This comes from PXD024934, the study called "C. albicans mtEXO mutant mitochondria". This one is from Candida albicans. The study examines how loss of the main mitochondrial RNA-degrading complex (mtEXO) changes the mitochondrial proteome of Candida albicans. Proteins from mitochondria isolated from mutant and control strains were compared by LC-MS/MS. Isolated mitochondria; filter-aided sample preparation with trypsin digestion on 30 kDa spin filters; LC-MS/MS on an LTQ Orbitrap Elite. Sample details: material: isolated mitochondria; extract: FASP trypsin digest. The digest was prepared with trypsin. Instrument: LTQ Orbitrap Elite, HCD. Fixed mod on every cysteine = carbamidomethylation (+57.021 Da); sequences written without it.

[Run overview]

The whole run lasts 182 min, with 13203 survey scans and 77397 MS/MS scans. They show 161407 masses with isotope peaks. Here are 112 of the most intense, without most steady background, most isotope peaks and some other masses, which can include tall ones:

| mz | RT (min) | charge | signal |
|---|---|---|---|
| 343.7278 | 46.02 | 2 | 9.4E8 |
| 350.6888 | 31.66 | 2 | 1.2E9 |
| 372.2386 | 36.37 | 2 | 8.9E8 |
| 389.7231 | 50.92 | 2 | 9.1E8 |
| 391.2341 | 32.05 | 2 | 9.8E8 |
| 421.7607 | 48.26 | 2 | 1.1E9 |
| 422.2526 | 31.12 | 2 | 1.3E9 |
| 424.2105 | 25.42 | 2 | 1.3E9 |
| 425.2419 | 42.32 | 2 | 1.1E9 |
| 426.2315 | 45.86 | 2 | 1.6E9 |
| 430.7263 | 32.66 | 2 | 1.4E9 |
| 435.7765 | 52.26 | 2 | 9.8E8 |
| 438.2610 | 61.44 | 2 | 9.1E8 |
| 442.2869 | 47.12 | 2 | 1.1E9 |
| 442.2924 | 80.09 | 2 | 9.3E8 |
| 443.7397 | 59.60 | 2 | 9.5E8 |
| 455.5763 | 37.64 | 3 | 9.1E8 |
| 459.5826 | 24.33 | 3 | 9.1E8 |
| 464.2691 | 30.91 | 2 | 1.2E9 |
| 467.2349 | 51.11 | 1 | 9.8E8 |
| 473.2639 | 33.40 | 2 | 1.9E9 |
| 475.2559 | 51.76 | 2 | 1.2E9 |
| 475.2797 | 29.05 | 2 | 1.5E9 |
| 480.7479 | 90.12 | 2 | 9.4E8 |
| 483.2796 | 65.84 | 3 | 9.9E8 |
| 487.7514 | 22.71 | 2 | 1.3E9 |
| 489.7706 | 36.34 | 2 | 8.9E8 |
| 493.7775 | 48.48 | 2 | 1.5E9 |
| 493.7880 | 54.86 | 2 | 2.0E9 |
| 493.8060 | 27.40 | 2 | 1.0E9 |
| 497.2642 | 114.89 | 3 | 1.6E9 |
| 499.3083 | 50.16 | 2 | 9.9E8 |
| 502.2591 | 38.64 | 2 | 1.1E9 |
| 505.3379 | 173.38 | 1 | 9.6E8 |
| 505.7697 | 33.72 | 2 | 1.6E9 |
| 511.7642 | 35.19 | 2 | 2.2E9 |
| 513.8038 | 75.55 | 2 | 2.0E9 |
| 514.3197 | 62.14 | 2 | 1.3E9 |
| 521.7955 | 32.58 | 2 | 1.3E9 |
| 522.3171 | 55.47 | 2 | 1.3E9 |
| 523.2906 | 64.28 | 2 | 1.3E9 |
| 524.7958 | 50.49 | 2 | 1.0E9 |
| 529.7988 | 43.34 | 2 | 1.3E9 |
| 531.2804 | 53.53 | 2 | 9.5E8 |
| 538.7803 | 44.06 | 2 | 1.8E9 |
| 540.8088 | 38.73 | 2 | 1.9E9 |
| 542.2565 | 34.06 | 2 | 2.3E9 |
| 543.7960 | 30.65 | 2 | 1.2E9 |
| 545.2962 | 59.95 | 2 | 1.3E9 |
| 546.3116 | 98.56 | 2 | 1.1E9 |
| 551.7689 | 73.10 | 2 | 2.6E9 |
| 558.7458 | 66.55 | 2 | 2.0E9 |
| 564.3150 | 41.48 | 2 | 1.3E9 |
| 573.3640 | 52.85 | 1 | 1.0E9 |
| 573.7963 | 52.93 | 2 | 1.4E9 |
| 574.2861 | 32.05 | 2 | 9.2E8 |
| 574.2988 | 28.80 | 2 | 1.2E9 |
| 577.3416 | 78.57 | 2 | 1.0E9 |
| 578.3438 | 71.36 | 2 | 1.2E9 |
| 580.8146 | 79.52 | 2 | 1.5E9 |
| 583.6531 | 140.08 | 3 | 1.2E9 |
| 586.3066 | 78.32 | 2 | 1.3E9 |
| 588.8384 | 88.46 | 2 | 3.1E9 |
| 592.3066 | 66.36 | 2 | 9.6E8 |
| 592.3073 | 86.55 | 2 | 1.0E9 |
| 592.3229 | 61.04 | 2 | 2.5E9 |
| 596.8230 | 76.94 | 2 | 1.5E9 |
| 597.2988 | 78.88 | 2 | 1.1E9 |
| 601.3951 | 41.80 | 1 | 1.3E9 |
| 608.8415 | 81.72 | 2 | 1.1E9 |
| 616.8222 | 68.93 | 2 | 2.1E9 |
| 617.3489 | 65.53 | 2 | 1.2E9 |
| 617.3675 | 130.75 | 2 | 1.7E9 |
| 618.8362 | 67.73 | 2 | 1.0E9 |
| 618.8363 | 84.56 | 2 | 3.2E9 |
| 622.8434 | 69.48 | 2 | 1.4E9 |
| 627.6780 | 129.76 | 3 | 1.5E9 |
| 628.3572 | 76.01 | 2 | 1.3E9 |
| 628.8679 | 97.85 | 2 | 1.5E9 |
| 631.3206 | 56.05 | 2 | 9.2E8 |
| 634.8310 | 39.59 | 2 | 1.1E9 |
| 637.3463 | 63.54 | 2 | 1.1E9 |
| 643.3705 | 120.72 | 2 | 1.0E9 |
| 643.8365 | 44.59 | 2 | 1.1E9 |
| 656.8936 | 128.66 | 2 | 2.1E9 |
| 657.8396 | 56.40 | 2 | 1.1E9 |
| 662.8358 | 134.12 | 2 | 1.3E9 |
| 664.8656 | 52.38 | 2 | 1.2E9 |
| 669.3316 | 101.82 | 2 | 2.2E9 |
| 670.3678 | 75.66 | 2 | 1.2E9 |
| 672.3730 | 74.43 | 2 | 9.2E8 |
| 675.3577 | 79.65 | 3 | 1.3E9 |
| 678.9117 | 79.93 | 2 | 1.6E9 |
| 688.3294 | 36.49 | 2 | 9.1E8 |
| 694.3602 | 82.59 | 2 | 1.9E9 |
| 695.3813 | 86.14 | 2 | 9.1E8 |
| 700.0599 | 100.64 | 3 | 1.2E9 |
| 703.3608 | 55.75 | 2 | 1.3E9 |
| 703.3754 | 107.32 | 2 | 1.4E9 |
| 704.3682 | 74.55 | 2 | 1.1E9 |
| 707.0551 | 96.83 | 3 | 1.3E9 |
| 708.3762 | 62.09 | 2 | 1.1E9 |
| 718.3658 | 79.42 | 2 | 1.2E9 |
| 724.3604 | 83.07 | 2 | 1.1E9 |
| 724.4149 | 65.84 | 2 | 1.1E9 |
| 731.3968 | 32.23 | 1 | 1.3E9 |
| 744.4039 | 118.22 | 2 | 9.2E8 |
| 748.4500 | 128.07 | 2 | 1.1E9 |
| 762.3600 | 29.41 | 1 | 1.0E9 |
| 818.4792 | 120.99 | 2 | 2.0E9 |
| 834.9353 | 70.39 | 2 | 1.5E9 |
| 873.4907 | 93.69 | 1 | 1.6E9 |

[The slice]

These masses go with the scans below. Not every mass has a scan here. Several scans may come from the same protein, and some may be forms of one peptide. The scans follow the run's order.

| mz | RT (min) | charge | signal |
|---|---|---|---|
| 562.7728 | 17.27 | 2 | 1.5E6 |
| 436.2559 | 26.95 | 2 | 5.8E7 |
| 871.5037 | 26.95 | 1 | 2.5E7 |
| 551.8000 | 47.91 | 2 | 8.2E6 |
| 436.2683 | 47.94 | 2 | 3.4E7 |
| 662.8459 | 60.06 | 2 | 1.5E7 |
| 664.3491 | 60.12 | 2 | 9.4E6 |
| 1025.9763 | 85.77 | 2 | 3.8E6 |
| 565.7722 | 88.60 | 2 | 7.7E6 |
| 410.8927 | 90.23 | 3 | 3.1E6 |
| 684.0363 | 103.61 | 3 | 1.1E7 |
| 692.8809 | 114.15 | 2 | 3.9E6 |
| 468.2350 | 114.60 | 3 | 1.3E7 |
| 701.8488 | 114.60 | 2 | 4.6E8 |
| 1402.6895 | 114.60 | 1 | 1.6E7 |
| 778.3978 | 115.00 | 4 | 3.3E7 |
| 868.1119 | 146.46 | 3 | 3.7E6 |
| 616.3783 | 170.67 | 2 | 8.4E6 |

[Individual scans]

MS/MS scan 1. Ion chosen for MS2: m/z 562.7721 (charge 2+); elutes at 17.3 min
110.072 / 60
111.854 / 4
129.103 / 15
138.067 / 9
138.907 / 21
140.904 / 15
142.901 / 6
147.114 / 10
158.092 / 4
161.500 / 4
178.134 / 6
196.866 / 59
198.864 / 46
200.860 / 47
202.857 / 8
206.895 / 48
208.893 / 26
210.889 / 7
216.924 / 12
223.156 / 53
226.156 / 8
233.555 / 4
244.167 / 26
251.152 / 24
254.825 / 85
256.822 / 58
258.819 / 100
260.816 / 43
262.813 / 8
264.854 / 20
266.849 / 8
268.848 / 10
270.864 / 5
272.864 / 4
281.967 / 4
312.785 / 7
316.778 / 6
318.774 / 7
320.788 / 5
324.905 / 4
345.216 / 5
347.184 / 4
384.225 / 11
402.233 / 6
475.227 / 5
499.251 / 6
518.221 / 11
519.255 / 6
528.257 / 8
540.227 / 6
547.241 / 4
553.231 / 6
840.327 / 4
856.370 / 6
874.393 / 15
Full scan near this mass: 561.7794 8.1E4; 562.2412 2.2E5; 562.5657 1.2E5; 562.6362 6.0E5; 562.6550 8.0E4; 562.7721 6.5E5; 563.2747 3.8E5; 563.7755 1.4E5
Plausible peptides: no confident match

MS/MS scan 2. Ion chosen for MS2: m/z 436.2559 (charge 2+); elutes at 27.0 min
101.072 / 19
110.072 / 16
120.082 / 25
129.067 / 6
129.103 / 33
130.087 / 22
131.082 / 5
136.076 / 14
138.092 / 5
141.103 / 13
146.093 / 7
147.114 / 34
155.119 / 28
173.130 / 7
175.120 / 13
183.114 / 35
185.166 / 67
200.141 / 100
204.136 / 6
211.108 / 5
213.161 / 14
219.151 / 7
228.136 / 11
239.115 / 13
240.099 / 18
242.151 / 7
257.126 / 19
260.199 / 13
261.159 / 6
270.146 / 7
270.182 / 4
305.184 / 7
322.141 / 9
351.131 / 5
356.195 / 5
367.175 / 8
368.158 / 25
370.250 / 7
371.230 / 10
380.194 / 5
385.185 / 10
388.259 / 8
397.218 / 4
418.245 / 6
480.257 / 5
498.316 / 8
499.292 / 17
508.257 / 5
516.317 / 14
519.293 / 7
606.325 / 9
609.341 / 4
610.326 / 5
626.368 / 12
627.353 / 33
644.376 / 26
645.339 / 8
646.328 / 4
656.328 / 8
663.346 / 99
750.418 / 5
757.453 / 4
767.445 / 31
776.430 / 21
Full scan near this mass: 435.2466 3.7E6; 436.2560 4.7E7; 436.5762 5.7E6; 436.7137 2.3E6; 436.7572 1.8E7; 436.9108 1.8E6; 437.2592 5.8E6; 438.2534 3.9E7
Plausible peptides:
#1 NLQQQIK (0.99)
Protein: Gcf1p (GCF1, Q59QB8)
Ion assignments:
101.07,imm Q
129.10,y1-H2O+
130.09,y1-NH3+
147.11,y1+
200.14,a2+
211.11,b2-NH3+
228.14,b2+
260.20,y2+
356.20,b3+
370.25,y3-H2O+
371.23,y3-NH3+
385.19,int. QQQ
388.26,y3+
499.29,y4-NH3+
516.32,y4+
627.35,y5-NH3+
644.38,y5+

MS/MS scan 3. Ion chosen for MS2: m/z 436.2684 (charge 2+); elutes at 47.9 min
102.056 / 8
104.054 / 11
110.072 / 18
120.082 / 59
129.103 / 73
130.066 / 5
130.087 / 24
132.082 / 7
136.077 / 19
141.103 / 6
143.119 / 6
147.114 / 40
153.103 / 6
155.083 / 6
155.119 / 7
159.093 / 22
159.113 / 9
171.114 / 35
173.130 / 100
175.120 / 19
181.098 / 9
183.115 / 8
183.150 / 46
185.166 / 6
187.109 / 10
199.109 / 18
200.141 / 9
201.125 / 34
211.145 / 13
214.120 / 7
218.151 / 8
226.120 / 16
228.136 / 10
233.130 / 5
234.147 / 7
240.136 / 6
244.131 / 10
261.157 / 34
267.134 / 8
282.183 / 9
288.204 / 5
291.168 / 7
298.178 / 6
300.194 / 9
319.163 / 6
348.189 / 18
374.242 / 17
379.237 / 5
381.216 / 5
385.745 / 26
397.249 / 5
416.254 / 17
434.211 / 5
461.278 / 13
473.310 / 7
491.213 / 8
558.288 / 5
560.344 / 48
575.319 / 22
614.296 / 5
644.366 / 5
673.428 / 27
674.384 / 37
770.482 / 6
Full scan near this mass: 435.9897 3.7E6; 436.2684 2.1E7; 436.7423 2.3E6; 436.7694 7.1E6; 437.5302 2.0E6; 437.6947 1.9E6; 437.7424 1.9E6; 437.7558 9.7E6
Plausible peptides:
#1 TPISVLNK (0.99)
Protein: DNA mismatch repair protein HSM3 (HSM3, Q59PP0)
Ion assignments:
129.10,y1-H2O+
130.09,y1-NH3+
147.11,y1+
171.11,a2+
181.10,b2-H2O+
199.11,b2+
244.13,y2-NH3+
261.16,y2+
282.18,int. ISV-H2O
298.18,int. PIS
300.19,int. ISV
374.24,y3+
381.22,b4-H2O+
385.75,y7++
397.25,int. PISV
473.31,y4+
560.34,y5+
673.43,y6+
770.48,y7+

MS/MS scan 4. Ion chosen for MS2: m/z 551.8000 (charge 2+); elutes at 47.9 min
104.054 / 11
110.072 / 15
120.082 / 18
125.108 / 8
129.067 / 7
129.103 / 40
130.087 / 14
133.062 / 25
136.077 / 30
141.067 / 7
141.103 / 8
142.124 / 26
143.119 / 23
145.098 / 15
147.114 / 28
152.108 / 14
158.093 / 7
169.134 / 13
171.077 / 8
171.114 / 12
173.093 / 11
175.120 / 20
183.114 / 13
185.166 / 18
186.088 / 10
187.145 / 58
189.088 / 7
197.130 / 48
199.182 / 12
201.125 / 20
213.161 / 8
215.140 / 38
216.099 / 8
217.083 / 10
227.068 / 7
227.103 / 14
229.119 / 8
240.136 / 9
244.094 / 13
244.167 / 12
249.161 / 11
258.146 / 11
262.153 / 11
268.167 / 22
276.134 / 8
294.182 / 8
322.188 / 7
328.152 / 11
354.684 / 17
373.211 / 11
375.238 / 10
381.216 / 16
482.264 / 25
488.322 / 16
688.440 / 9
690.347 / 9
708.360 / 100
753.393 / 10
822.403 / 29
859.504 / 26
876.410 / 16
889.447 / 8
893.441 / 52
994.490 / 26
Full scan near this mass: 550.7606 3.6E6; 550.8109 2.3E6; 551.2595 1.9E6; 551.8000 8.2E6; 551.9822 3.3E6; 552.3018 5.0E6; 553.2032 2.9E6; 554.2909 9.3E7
Plausible peptides:
#1 DQGNTVLLSR (0.90)
Protein: DNA mismatch repair protein HSM3 (HSM3, Q59PP0)
Ion assignments:
158.09,y1-NH3+
175.12,y1+
216.10,a2+
227.07,b2-NH3+
244.09,b2+
262.15,y2+
375.24,y3+
488.32,y4+
688.44,y6+
859.50,y8+

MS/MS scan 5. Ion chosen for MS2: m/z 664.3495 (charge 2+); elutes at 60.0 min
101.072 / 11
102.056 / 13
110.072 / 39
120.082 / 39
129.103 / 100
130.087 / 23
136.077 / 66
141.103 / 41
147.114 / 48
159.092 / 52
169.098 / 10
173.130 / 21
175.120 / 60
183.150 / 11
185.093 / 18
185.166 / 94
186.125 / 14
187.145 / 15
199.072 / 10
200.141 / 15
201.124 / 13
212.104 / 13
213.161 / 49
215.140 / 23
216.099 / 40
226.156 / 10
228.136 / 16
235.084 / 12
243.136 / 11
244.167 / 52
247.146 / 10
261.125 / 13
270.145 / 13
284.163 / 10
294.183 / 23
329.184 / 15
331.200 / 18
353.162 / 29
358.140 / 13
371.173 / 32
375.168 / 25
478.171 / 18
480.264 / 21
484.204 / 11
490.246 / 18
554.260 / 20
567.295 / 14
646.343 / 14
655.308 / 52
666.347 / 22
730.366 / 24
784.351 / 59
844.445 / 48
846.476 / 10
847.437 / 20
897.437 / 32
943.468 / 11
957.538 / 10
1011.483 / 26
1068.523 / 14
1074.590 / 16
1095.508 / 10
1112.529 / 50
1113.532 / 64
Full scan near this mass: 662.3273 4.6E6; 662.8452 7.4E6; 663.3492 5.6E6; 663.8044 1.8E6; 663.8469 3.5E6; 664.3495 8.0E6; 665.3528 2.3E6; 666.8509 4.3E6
Plausible peptides:
#1 VLTNLETSYER at M+3 (0.99)
Protein: DNA mismatch repair protein HSM3 (HSM3, Q59PP0)
Ion assignments:
102.06,imm E
136.08,imm Y
175.12,y1+
185.17,a2+
213.16,b2+
329.18,int. LTN
554.26,y4+
655.31,y5+
784.35,y6+
897.44,y7+
1011.48,y8+
1095.51,y9-NH3+
1112.53,y9+
1113.53,y9+ M+1

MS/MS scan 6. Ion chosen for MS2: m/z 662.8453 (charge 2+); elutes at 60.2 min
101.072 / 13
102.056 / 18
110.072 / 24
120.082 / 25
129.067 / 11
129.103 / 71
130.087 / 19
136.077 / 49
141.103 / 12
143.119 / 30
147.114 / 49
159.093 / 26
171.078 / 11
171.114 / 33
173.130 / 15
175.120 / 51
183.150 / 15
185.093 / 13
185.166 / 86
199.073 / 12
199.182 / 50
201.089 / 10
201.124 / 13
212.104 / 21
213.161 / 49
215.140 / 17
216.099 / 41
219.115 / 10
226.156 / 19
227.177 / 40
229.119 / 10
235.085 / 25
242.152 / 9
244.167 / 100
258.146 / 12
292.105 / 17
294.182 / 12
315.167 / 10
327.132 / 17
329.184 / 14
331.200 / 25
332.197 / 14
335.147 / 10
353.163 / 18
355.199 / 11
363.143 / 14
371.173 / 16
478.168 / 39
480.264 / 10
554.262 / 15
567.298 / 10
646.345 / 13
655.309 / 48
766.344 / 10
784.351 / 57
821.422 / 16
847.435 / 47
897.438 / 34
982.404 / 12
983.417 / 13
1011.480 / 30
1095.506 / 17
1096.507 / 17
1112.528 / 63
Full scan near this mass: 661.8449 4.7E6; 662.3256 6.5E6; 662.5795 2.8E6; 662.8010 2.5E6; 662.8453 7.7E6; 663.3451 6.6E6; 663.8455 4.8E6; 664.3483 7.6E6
Plausible peptides:
#1 VLTNLETSYER (0.99)
Protein: DNA mismatch repair protein HSM3 (HSM3, Q59PP0)
Ion assignments:
102.06,imm E
136.08,imm Y
175.12,y1+
185.17,a2+
213.16,b2+
329.18,int. LTN
554.26,y4+
655.31,y5+
766.34,y6-H2O+
784.35,y6+
897.44,y7+
1011.48,y8+
1095.51,y9-NH3+
1096.51,y9-NH3+ M+1
1112.53,y9+

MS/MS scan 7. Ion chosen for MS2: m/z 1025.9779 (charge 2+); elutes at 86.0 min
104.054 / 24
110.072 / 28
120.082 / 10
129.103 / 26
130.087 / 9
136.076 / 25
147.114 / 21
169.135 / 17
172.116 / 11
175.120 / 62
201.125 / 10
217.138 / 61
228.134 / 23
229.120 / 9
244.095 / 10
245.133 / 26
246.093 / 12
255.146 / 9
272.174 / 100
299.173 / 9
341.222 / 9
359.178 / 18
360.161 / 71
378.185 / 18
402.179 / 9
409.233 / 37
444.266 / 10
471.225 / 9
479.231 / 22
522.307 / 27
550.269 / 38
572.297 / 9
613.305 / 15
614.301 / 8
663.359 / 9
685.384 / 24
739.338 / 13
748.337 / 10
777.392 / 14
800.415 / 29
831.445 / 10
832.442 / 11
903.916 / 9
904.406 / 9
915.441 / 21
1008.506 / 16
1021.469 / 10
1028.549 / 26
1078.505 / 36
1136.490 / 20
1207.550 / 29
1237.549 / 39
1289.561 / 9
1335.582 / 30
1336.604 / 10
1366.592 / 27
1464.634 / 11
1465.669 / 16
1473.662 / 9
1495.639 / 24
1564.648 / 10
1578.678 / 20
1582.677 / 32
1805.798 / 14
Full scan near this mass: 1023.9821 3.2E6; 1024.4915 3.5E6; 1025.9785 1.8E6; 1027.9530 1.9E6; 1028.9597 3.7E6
Plausible peptides: unknown

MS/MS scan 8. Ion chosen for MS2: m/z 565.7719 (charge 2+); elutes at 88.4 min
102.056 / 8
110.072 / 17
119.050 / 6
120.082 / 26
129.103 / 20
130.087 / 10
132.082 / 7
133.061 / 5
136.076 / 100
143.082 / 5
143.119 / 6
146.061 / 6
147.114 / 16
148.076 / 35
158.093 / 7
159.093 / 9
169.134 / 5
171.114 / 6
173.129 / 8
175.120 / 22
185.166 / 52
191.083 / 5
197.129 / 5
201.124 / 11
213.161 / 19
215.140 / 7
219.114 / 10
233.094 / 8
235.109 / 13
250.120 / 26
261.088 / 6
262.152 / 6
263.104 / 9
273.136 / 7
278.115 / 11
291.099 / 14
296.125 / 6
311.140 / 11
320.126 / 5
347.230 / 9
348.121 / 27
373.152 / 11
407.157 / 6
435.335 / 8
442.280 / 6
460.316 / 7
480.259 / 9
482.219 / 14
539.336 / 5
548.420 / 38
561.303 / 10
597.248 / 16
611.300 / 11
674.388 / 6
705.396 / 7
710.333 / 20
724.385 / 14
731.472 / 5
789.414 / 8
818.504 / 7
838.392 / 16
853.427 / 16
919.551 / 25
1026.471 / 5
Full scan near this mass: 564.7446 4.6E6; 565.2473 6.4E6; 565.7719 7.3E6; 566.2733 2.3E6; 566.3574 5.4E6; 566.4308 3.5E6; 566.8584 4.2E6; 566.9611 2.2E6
Plausible peptides:
#1 NYELMTFGR (0.99)
Protein: DNA mismatch repair protein HSM3 (HSM3, Q59PP0)
Ion assignments:
102.06,imm E
120.08,imm F
136.08,imm Y
158.09,y1-NH3+
175.12,y1+
250.12,a2+
261.09,b2-NH3+
278.12,b2+
407.16,b3+
480.26,y4+
611.30,y5+
724.39,y6+
853.43,y7+
Probable co-eluting peptide: IVTSTGILSLK (2+), giving y1+ 147.11, b2+ 213.16, y3+ 347.23, y4+ 460.32, y7+ 731.47, y8+ 818.50, y9+ 919.55

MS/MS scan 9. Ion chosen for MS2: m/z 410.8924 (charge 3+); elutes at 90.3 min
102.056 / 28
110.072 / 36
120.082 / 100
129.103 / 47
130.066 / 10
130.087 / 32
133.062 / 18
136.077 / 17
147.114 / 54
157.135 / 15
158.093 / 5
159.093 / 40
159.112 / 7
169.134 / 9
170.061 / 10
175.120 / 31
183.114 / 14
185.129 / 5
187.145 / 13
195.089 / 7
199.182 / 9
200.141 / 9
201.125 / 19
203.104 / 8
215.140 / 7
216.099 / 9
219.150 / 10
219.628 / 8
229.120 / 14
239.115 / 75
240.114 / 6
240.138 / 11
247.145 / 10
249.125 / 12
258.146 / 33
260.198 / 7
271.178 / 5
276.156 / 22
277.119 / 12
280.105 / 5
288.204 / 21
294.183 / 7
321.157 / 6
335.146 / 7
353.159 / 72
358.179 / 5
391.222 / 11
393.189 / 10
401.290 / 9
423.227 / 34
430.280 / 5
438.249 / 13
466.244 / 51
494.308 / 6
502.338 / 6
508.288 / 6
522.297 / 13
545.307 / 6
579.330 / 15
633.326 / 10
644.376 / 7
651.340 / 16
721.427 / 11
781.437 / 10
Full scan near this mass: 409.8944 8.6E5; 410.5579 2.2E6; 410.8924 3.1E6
Plausible peptides:
#1 THNLLEVFEK at M+1 (0.99)
Protein: DNA mismatch repair protein HSM3 (HSM3, Q59PP0)
Ion assignments:
102.06,imm E
110.07,imm H
120.08,imm F
129.10,y1-H2O+
130.09,y1-NH3+
147.11,y1+
201.13,int. EV-CO
219.15,int. VF-CO
229.12,int. EV
239.12,b2+
247.15,int. VF
249.13,int. FE-CO
258.15,y2-H2O+
276.16,y2+
277.12,int. FE
335.15,b3-H2O+
353.16,b3+
423.23,y3+
438.25,a4+
466.24,b4+
522.30,y4+
579.33,b5+
633.33,y5-H2O+
651.34,y5+

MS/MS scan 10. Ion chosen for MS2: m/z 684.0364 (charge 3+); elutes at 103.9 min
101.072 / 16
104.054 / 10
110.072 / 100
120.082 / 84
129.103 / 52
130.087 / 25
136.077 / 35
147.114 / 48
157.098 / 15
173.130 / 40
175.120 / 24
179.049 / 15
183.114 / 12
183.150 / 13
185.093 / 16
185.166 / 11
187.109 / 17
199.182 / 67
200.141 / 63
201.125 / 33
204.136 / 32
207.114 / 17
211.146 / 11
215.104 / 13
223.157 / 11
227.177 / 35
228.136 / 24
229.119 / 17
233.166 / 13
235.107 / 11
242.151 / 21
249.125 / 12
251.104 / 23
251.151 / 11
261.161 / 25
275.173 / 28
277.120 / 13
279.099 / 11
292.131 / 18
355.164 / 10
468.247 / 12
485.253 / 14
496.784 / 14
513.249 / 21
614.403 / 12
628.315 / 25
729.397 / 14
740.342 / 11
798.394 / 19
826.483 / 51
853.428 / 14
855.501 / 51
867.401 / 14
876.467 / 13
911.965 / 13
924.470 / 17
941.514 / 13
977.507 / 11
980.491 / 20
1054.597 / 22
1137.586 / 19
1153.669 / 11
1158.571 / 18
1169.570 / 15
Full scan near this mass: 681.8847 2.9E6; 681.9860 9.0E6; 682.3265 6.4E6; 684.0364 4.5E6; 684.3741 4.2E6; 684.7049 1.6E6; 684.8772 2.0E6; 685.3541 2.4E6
Plausible peptides:
#1 ILMNSEAHVIDPDNVLIR at M+1 (0.90)
Protein: DNA mismatch repair protein HSM3 (HSM3, Q59PP0)
Ion assignments:
104.05,imm M
110.07,imm H
175.12,y1+
199.18,a2+
227.18,b2+
614.40,y5+
826.48,y7+
911.97,y16++
941.51,y8+
1054.60,y9+
1153.67,y10+

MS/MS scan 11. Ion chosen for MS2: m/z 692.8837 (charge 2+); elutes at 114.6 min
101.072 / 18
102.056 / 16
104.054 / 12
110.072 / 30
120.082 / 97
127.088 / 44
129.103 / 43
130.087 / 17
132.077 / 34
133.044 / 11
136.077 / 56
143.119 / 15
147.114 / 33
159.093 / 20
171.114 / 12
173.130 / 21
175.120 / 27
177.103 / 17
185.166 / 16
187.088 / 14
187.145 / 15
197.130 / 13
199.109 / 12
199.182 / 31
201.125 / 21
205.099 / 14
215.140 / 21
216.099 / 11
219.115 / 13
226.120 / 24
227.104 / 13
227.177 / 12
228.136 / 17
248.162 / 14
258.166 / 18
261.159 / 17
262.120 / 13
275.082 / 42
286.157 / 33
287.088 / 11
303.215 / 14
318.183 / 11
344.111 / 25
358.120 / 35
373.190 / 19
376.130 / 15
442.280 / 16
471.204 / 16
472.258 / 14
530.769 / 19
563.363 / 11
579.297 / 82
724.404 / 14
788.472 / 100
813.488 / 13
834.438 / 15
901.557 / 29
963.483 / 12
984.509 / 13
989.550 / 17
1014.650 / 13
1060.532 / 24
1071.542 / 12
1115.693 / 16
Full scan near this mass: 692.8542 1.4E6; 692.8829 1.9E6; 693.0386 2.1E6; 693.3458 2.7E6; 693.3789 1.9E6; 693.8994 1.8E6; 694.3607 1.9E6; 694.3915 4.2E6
Plausible peptides: no peptide assigned

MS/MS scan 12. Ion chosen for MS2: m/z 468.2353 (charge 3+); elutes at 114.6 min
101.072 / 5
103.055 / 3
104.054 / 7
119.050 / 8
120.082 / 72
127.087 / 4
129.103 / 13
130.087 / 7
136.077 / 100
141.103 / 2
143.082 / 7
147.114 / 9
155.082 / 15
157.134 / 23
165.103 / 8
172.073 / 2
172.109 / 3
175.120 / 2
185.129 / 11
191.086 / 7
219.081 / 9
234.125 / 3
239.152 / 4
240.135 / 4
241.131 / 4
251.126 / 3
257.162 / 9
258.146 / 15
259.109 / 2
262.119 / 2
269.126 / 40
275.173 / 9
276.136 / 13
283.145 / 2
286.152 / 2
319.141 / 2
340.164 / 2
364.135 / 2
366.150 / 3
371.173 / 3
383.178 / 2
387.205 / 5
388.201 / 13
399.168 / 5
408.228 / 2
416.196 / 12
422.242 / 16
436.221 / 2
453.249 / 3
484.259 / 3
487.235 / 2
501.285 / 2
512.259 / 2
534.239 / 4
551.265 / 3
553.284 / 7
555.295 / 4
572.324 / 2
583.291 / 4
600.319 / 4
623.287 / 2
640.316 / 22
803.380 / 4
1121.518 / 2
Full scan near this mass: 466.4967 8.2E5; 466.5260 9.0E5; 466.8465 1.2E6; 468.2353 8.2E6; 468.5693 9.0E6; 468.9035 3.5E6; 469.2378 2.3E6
Plausible peptides:
#1 LAPGNFYSMFQK (0.99)
Protein: Gcf1p (GCF1, Q59QB8)
Ion assignments:
101.07,imm Q
104.05,imm M
120.08,imm F
127.09,int. PG-CO
129.10,y1-H2O+
130.09,y1-NH3+
136.08,imm Y
147.11,y1+
155.08,int. PG
157.13,a2+
172.07,int. GN
185.13,b2+
191.09,int. SM-CO
219.08,int. SM
234.13,int. NF-CO
257.16,y2-H2O+
258.15,y2-NH3+
262.12,int. NF
269.13,int. PGN
275.17,y2+
276.14,int. FQ
319.14,int. GNF
340.16,int. APGN
366.15,int. SMF
416.20,int. PGNF
422.24,y3+
436.22,b5-NH3+
453.25,b5+
553.28,y4+
572.32,a6+
583.29,b6-NH3+
600.32,b6+
623.29,y5-NH3+
640.32,y5+
803.38,y6+
1121.52,y9+

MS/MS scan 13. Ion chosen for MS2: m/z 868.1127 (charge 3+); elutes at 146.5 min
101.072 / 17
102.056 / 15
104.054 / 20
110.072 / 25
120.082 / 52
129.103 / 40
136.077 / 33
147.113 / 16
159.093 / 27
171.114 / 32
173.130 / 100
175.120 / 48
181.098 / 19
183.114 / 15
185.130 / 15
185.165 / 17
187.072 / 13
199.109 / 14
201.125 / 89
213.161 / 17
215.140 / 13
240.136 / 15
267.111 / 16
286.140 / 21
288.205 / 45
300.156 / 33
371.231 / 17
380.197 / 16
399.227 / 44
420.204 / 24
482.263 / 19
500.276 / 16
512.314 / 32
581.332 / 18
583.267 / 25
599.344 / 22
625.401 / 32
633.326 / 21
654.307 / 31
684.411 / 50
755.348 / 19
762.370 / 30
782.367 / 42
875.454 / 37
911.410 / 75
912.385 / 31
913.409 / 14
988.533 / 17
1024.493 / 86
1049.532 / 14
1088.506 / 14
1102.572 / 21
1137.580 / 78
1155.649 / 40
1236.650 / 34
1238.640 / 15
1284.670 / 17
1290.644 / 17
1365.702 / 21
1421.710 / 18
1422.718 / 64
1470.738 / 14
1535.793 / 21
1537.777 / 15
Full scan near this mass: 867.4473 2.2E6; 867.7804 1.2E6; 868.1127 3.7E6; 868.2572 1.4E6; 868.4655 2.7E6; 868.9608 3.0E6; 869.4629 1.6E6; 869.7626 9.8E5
Plausible peptides:
#1 EHLFNNLPTIMSTNLLETEDLR at M+2 (0.99)
Protein: DNA mismatch repair protein HSM3 (HSM3, Q59PP0)
Ion assignments:
102.06,a1+
104.05,imm M
110.07,imm H
120.08,imm F
175.12,y1+
267.11,b2+
288.21,y2+
380.20,b3+
633.33,y5+
755.35,b6+
762.37,y6+
875.45,y7+
988.53,y8+
1049.53,b9-NH3+
1102.57,y9+
1290.64,y11+
1421.71,y12+
1422.72,y12+ M+1

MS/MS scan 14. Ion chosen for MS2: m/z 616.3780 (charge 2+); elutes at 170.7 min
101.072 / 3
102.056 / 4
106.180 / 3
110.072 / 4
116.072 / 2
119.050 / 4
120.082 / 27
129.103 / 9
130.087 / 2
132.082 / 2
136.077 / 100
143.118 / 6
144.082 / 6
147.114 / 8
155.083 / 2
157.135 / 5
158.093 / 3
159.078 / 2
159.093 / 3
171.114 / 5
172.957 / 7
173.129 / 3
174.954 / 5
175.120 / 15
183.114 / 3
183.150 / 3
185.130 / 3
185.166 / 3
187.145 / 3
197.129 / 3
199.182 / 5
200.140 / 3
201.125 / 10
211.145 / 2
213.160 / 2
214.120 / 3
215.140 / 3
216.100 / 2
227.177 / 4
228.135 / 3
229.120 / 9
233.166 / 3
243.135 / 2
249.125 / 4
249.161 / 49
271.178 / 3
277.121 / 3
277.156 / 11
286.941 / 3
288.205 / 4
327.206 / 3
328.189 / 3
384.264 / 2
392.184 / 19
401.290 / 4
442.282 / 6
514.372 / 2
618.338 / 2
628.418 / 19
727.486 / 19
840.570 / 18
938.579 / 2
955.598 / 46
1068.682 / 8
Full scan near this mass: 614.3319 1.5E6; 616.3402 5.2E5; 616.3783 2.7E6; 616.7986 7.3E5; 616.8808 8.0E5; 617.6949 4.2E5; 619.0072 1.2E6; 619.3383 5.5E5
Plausible peptides:
#1 YLDLVNLLLR (0.99)
Protein: DNA mismatch repair protein HSM3 (HSM3, Q59PP0)
Ion assignments:
136.08,imm Y
158.09,y1-NH3+
175.12,y1+
185.17,int. LV-CO
199.18,int. LL-CO
200.14,int. NL-CO
201.13,int. LD-CO
213.16,int. LV
214.12,int. VN
227.18,int. LL
228.14,int. NL
229.12,int. LD
249.16,a2+
271.18,y2-NH3+
277.16,b2+
288.21,y2+
327.21,int. LVN
328.19,int. DLV
384.26,y3-NH3+
392.18,b3+
401.29,y3+
514.37,y4+
628.42,y5+
727.49,y6+
840.57,y7+
938.58,y8-NH3+
955.60,y8+
1068.68,y9+

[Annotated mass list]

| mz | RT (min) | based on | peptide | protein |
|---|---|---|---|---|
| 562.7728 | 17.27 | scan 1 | not assigned | - |
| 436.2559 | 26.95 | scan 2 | NLQQQIK | GCF1 |
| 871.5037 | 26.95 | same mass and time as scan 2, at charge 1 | NLQQQIK | GCF1 |
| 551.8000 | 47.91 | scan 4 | DQGNTVLLSR | HSM3 |
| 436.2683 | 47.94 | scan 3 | TPISVLNK | HSM3 |
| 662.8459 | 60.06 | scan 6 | VLTNLETSYER | HSM3 |
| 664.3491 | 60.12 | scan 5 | VLTNLETSYER at M+3 | HSM3 |
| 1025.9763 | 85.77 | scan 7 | not assigned | - |
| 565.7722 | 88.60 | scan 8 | NYELMTFGR | HSM3 |
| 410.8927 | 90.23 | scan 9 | THNLLEVFEK at M+1 | HSM3 |
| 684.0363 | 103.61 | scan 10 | ILMNSEAHVIDPDNVLIR at M+1 | HSM3 |
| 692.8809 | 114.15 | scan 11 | not assigned | - |
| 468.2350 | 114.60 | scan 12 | LAPGNFYSMFQK | GCF1 |
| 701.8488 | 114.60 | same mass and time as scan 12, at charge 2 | LAPGNFYSMFQK | GCF1 |
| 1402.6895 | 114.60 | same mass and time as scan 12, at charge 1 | LAPGNFYSMFQK | GCF1 |
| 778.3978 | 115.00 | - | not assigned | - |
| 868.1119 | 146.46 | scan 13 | EHLFNNLPTIMSTNLLETEDLR at M+2 | HSM3 |
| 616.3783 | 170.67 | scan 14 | YLDLVNLLLR | HSM3 |

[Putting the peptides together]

- Scans 2 and 12: 2 peptides of Gcf1p (GCF1, Q59QB8). These scans cover residues 78-84 and 110-121 of its 245 residues.
- Scans 3, 4, 5, 6, 8, 9, 10, 13 and 14: 8 peptides of DNA mismatch repair protein HSM3 (HSM3, Q59PP0). These scans cover residues 9-19, 56-73, 147-154, 183-202, 295-304, 393-414 and 448-456 of its 472 residues.